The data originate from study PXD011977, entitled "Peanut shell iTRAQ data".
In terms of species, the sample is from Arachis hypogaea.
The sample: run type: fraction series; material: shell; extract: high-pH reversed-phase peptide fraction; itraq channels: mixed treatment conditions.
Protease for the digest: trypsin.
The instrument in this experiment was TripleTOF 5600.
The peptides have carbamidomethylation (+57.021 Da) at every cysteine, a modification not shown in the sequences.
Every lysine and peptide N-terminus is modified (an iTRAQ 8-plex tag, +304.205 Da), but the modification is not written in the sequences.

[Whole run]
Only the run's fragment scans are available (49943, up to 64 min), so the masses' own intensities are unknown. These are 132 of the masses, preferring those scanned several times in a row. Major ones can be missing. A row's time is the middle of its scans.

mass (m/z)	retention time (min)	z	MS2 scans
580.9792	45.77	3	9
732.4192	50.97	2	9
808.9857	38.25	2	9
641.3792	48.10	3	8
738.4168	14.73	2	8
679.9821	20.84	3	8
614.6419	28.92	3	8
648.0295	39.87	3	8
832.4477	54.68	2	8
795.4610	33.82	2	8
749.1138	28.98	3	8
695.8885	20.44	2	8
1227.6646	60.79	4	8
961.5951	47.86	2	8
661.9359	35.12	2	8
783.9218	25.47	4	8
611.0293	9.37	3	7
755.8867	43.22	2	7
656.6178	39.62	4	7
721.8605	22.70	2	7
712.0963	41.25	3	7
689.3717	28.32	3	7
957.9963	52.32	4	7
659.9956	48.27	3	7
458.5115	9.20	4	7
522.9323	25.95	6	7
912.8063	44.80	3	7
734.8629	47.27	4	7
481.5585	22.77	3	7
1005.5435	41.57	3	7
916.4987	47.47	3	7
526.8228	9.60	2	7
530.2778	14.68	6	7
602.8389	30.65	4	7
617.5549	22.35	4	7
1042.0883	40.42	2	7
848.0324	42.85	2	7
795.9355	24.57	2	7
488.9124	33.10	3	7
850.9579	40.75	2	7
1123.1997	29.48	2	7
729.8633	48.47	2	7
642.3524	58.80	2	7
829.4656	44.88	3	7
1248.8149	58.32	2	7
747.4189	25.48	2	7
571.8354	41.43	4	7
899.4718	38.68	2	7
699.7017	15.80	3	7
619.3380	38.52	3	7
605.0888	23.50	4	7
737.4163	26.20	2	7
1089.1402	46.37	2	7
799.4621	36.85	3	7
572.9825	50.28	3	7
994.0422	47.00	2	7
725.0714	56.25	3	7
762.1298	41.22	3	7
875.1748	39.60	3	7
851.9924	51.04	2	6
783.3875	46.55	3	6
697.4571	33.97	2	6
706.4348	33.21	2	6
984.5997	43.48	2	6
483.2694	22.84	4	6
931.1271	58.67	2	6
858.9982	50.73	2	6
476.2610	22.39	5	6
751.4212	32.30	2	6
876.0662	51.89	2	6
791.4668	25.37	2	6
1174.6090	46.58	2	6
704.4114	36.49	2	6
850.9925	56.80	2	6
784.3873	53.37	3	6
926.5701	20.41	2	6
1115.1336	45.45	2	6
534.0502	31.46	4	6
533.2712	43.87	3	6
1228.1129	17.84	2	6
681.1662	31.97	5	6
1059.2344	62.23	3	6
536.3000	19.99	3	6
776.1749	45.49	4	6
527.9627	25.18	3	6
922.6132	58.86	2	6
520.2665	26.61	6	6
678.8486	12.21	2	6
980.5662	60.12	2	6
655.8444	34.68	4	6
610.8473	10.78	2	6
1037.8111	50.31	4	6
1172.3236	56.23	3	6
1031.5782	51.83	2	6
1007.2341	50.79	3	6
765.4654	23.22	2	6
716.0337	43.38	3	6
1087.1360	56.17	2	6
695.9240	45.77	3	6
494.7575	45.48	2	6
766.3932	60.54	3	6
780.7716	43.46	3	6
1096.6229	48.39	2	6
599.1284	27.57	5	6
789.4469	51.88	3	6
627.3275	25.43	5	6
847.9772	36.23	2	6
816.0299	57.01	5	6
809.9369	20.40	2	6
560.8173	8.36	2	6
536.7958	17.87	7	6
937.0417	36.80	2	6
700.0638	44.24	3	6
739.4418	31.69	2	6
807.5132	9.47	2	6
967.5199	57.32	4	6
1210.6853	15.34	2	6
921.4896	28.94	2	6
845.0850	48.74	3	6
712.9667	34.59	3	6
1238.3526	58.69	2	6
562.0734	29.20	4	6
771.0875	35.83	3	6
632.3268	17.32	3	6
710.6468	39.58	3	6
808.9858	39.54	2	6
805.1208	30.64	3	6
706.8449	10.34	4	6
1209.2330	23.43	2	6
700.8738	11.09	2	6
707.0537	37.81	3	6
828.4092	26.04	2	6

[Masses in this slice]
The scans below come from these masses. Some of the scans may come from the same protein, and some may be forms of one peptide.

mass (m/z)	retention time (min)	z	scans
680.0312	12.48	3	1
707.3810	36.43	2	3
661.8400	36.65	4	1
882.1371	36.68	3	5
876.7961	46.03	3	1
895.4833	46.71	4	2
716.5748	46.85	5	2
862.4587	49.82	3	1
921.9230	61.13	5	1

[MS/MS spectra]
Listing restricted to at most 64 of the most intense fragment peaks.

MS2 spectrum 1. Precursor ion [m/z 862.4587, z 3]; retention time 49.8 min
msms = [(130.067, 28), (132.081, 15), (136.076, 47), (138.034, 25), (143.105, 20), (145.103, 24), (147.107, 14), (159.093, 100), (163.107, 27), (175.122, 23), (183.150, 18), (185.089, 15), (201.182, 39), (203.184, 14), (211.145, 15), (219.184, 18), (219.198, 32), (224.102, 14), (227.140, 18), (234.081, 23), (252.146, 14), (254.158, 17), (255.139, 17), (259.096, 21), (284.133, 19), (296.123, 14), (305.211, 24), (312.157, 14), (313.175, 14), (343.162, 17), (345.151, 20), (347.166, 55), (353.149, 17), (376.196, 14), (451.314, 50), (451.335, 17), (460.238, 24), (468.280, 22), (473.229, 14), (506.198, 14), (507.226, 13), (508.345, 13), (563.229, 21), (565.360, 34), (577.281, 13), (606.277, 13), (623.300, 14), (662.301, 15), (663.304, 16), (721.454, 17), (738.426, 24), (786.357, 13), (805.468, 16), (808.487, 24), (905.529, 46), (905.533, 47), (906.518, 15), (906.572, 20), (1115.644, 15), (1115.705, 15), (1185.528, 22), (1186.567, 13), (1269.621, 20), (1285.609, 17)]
Putative peptide: no confident match

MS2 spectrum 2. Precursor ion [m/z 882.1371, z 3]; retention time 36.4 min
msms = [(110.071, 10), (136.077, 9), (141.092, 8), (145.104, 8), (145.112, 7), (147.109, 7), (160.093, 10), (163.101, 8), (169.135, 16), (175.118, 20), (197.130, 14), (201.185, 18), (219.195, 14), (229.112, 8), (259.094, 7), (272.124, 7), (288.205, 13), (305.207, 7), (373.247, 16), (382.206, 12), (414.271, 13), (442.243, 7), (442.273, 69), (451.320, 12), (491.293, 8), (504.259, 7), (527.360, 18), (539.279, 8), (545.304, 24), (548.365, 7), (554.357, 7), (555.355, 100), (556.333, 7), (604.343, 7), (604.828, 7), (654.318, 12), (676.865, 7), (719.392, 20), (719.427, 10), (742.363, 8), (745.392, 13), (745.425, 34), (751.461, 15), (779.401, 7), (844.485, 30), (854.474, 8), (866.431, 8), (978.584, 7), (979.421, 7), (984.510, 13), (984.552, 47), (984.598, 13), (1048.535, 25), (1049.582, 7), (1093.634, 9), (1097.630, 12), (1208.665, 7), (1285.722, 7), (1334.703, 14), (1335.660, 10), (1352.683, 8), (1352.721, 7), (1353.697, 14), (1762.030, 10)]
Putative peptide: HIPVINDDSGMIGM(+15.99)VSIGDVVR
Probability correct: 0.95
Competing matches: HIPVINDDSGM(+15.99)IGMVSIGDVVR - 0.05
Too few site-determining ions to place the modification firmly.
Fragment ions for the first candidate: 175.118: y1 +R | 545.304: y5 | 745.425: y7 +SI | 844.485: y8 +V | 1048.535: y10 +GM(+15.99) | 442.273: b1 +H | 555.355: b2 +I | 978.584: b6 | 1093.634: b7 +D | 1208.665: b8 +D | 604.828: b8^2 | 1352.721: b10 +SG | 676.865: b10^2 | 984.552: y10-64 | 1097.630: y11-64 | 1334.703: b10-18 | 1335.660: b10-17 | 414.271: a1 | 527.360: a2 | 169.135: int(PV-28) | 197.130: int(PV) | 272.124: int(GDV) | 539.279: int(PVIND) | 110.071: H immonium

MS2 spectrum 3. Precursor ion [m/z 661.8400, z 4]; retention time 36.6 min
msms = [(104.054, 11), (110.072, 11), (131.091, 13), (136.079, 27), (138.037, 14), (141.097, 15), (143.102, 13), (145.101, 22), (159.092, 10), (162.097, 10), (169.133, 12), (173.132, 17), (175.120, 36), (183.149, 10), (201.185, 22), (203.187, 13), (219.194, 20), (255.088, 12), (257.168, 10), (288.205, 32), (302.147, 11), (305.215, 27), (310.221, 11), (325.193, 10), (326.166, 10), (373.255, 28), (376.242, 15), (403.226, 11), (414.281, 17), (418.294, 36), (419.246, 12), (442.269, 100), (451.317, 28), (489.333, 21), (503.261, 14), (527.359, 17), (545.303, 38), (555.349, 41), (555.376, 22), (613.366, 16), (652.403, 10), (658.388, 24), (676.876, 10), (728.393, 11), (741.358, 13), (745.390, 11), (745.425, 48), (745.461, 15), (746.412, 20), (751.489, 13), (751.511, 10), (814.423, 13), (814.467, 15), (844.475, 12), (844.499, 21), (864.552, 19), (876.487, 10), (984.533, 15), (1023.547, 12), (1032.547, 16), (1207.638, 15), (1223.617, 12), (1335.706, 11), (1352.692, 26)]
The same neutral mass as scan 2, in a different charge state and at about the same time. A modification may sit on another residue here, which would move the fragments between the two sites. Recurring here: that scan's b1, b2, b10, y1, y5, y7 and y8.
Putative peptide: HIPVINDDSGM(+15.99)IGMVSIGDVVR
Probability correct: 0.95
Fragment ions: 175.120: y1 +R | 373.255: y3 +VV | 545.303: y5 +GD | 658.388: y6 +I | 745.425: y7 +S | 844.499: y8 +V | 1032.547: y10 +GM | 442.269: b1 +H | 555.349: b2 +I | 652.403: b3 +P | 751.489: b4 +V | 376.242: b4^2 | 864.552: b5 +I | 1352.692: b10 | 728.393: y7-17 | 1335.706: b10-17 | 741.358: b11-18^2 | 414.281: a1 | 527.359: a2 | 104.054: M immonium | 110.072: H immonium

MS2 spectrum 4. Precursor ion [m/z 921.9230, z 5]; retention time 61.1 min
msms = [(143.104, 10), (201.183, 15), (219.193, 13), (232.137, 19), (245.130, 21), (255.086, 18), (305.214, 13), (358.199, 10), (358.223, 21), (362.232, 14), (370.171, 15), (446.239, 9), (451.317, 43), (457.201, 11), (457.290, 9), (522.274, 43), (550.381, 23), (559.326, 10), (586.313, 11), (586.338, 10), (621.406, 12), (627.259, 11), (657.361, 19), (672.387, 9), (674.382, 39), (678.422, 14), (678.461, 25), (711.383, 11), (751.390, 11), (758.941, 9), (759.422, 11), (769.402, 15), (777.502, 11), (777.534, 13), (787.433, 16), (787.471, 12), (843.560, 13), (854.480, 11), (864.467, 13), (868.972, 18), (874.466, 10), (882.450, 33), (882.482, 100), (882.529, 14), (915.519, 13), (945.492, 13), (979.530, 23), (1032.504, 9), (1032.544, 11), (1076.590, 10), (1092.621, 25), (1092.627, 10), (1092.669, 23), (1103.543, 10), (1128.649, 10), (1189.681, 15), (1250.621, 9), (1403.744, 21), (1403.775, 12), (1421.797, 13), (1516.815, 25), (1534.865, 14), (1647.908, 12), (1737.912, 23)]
Putative peptide: GPSQIQPSILKPDITAPGTNILAAYSLFASASDILVDGR
Probability correct: 0.90
Fragment ions: 232.137: y2 +GR | 446.239: y4 +VD | 559.326: y5 +L | 787.433: y7 +DI | 874.466: y8 +S | 945.492: y9 +A | 1032.544: y10 +S | 1250.621: y12 +FA | 362.232: b1 +G | 674.382: b4 +PSQ | 787.471: b5 +I | 915.519: b6 +Q | 1092.627: b15^2 | 1737.912: y17-18 | 657.361: b4-17 | 370.171: int(PGTN) | 843.560: int(PSILK) | 305.214: tag ion

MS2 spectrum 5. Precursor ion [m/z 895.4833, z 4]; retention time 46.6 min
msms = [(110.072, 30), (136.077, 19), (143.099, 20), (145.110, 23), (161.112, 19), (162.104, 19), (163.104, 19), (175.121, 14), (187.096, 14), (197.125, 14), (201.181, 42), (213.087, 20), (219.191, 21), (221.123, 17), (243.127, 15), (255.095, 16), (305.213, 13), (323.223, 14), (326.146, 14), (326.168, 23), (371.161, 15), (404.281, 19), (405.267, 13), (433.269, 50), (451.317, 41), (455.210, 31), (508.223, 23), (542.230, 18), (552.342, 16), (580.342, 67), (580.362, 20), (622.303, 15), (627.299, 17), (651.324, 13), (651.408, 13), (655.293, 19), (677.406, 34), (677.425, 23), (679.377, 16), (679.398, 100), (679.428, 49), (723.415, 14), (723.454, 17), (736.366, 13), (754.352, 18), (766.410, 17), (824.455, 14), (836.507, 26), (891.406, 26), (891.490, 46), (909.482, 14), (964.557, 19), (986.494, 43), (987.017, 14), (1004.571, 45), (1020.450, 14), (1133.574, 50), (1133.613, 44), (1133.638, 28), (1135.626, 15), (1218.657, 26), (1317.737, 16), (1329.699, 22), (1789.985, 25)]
Putative peptide: QFVPDLEITFIPEGSHFVHEQFPEK
Probability correct: 0.90
Fragment ions: 451.317: y1 +K | 580.362: y2 +E | 677.406: y3 +P | 1218.657: y7 | 986.494: y14^2 | 433.269: b1 +Q | 580.342: b2 +F | 679.398: b3 +V | 891.490: b5 +PD | 1004.571: b6 +L | 1133.613: b7 +E | 552.342: a2 | 651.408: a3 | 326.168: int(PDL) | 455.210: int(PDLE) | 110.072: H immonium | 305.213: tag ion

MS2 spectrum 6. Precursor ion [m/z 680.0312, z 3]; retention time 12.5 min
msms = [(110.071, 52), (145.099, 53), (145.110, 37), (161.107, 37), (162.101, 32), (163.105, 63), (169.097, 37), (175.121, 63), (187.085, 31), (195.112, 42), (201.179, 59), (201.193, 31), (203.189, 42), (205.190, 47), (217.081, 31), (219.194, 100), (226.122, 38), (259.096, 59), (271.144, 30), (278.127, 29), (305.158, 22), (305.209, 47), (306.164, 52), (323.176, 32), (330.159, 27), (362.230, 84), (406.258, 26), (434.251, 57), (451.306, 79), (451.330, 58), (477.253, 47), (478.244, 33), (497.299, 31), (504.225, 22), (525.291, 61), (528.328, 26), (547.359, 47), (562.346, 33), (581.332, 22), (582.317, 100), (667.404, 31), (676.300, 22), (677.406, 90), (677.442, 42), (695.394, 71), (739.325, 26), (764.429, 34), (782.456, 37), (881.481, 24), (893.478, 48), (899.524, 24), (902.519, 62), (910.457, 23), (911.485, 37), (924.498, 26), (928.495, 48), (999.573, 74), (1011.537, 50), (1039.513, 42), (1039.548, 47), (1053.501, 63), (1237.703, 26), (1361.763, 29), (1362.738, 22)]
Putative peptide: GYGLSEQPPQPEK
Probability correct: 0.99
Fragment ions: 677.406: y3 +PEK | 902.519: y5 +PQ | 999.573: y6 +P | 362.230: b1 +G | 525.291: b2 +Y | 582.317: b3 +G | 695.394: b4 +L | 911.485: b6 +SE | 1039.548: b7 +Q | 562.346: y2-18 | 764.429: b5-18 | 893.478: b6-18 | 497.299: a2 | 667.404: a4 | 1011.537: a7 | 305.209: tag ion

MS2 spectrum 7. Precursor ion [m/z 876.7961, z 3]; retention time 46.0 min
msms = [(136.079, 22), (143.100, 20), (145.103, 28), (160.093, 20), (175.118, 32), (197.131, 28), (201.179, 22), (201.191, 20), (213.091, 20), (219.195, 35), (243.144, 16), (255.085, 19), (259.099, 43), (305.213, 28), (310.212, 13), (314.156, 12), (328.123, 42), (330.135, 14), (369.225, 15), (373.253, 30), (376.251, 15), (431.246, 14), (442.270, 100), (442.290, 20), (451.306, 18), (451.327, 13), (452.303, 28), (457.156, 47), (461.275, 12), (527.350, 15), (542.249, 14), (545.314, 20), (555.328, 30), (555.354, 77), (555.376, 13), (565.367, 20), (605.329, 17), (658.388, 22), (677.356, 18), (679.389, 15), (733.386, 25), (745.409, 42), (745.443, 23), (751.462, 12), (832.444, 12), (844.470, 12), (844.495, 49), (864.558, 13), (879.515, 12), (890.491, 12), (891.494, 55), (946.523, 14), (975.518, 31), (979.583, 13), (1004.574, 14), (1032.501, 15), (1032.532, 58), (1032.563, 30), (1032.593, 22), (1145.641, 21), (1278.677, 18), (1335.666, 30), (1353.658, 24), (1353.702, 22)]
Compared with scan 3, the neutral mass is about 15.96 Da lighter. The peaks in common include scan 3's b5, y1, y3, y5, y6, y7, y8 and y10.
Putative peptide: HIPVINDDSGMIGMVSIGDVVR
Probability correct: 0.99
Fragment ions: 175.118: y1 +R | 373.253: y3 +VV | 545.314: y5 +GD | 658.388: y6 +I | 745.409: y7 +S | 844.495: y8 +V | 975.518: y9 +M | 1032.563: y10 +G | 1145.641: y11 +I | 442.270: b1 +H | 555.354: b2 +I | 751.462: b4 +PV | 864.558: b5 +I | 1278.677: b9-17 | 1335.666: b10-17 | 733.386: b11-18^2 | 310.212: int(IPV) | 305.213: tag ion

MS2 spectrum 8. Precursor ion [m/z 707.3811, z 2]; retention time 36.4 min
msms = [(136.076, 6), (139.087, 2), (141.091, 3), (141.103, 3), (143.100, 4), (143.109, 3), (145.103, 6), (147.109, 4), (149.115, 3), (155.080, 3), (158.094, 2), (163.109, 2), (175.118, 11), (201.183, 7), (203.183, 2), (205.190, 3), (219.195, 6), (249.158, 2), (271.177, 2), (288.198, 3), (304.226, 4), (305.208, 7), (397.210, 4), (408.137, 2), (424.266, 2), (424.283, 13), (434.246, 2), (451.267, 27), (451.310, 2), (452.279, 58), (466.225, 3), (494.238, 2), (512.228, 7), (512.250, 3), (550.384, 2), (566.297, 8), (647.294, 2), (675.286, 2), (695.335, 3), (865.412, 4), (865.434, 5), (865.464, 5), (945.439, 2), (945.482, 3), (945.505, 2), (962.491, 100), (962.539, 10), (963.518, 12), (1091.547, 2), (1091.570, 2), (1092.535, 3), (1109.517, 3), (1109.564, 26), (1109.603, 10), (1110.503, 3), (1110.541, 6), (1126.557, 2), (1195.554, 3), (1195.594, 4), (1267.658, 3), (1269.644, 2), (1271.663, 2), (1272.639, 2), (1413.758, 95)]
Putative peptide: FPGIEDYIR
Probability correct: 0.99
Fragment ions: 175.118: y1 +R | 288.198: y2 +I | 451.267: y3 +Y | 566.297: y4 +D | 695.335: y5 +E | 865.434: y7 +GI | 962.491: y8 +P | 452.279: b1 +F | 963.518: b6 | 1126.557: b7 +Y | 158.094: y1-17 | 271.177: y2-17 | 434.246: y3-17 | 945.482: y8-17 | 945.505: b6-18 | 424.283: a1 | 1413.758: precursor | 155.080: int(PG) | 408.137: int(EDY) | 136.076: Y immonium

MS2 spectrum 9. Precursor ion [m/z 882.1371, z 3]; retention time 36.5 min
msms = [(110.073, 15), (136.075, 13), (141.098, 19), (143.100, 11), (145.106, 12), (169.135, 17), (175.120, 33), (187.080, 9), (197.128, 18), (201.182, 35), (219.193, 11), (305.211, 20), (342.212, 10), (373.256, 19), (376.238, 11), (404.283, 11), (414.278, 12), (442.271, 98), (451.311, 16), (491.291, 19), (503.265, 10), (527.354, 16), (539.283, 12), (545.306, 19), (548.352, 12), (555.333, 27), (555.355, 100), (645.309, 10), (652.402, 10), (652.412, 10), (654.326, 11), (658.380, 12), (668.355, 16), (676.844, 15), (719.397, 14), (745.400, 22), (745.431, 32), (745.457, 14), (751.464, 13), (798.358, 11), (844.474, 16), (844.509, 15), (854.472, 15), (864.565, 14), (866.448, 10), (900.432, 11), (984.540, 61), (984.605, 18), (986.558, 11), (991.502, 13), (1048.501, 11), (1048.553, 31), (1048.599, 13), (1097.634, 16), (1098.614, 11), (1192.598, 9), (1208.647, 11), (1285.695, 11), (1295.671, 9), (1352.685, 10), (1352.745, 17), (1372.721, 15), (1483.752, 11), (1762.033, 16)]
Same precursor as scan 2 and at about the same time. Shared peaks include scan 2's b1, b2, b8, y1, y5, y7, y8 and y10.
Putative peptide: HIPVINDDSGMIGM(+15.99)VSIGDVVR
Probability correct: 0.98
Fragment ions: 175.120: y1 +R | 373.256: y3 +VV | 545.306: y5 +GD | 658.380: y6 +I | 745.431: y7 +S | 844.474: y8 +V | 1048.553: y10 +GM(+15.99) | 442.271: b1 +H | 555.355: b2 +I | 652.412: b3 +P | 751.464: b4 +V | 376.238: b4^2 | 864.565: b5 +I | 1208.647: b8 +NDD | 1295.671: b9 +S | 1352.685: b10 +G | 1483.752: b11 +M | 984.540: y10-64 | 1097.634: y11-64 | 1285.695: y13-64 | 1372.721: y14-64 | 668.355: b10-17^2 | 414.278: a1 | 527.354: a2 | 169.135: int(PV-28) | 197.128: int(PV) | 539.283: int(PVIND) | 110.073: H immonium | 305.211: tag ion

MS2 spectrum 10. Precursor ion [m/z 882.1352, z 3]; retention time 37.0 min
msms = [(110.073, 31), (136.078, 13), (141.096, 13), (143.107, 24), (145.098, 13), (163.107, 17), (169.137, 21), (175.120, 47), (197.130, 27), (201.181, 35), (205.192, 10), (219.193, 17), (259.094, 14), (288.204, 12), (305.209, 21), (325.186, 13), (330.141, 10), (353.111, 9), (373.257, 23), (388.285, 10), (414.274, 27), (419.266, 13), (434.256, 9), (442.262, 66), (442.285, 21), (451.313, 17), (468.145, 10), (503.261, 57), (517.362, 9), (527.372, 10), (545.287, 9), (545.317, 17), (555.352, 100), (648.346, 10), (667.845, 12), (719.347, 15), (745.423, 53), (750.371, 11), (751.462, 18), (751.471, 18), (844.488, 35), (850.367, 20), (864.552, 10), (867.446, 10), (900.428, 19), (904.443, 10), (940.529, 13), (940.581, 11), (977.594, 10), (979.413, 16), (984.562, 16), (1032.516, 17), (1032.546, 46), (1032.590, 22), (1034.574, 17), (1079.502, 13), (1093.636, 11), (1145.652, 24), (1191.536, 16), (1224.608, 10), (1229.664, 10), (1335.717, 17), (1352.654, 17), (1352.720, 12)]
The same precursor as scan 2. A modification may sit on another residue here, which would move the fragments between the two sites. The peaks in common include scan 2's b2, b7, b10, y1, y7 and y8.
Putative peptide: HIPVINDDSGM(+15.99)IGMVSIGDVVR
Probability correct: 0.99
Fragment ions: 175.120: y1 +R | 373.257: y3 +VV | 745.423: y7 | 844.488: y8 +V | 1032.546: y10 +GM | 1145.652: y11 +I | 555.352: b2 +HI | 751.471: b4 +PV | 864.552: b5 +I | 1093.636: b7 +ND | 648.346: b9^2 +DS | 1352.720: b10 +G | 750.371: b11^2 +M(+15.99) | 667.845: b10-18^2 | 414.274: a1 | 110.073: H immonium

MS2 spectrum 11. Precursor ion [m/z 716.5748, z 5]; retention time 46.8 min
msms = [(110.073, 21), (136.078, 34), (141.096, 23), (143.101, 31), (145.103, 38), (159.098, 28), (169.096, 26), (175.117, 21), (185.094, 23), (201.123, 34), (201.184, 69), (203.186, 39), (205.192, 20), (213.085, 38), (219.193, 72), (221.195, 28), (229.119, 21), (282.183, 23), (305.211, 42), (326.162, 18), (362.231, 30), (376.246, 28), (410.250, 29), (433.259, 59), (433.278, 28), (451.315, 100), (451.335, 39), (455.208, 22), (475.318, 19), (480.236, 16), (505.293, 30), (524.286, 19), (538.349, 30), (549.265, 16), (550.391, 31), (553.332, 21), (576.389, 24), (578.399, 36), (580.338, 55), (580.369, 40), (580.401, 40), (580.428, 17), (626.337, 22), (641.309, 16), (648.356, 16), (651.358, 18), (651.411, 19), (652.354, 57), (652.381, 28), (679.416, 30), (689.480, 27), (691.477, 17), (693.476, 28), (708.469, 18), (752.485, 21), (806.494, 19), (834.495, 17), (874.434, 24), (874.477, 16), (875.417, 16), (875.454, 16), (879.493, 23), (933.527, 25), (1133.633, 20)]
Same neutral mass as scan 5, in a different charge state and at about the same time. The peaks in common include that scan's b1, b2, b7 and y2.
Putative peptide: QFVPDLEITFIPEGSHFVHEQFPEK
Probability correct: 0.90
Fragment ions: 580.369: y2 +EK | 433.278: b1 +Q | 580.338: b2 +F | 679.416: b3 +V | 1133.633: b7 | 806.494: y4-18 | 874.477: b5-17 | 651.411: a3 | 110.073: H immonium

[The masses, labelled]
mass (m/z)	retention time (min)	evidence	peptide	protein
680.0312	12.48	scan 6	GYGLSEQPPQPEK	AB hydrolase-1 domain-containing protein (A0A445A5E1)
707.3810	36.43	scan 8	FPGIEDYIR	a variant or close relative of AB hydrolase-1 domain-containing protein (A0A445A5E1)
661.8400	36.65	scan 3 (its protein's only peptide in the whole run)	HIPVINDDSGM(+15.99)IGMVSIGDVVR	CBS domain-containing protein (A0A444YBV0) (rests on one peptide)
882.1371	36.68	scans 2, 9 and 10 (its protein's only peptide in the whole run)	HIPVINDDSGM(+15.99)IGMVSIGDVVR	CBS domain-containing protein (A0A444YBV0) (rests on one peptide)
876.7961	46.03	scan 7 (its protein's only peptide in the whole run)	HIPVINDDSGMIGMVSIGDVVR	CBS domain-containing protein (A0A444YBV0) (rests on one peptide)
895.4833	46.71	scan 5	QFVPDLEITFIPEGSHFVHEQFPEK	AB hydrolase-1 domain-containing protein (A0A445A5E1)
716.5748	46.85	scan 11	QFVPDLEITFIPEGSHFVHEQFPEK	AB hydrolase-1 domain-containing protein (A0A445A5E1)
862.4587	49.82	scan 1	unlabelled	-
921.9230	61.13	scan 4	GPSQIQPSILKPDITAPGTNILAAYSLFASASDILVDGR	Subtilisin-like protease (A0A445DC98)

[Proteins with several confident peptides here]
- Scans 5, 6, 8 and 11: 3 peptides of AB hydrolase-1 domain-containing protein (Ahy_B03g066876, A0A445A5E1) or of its close relatives.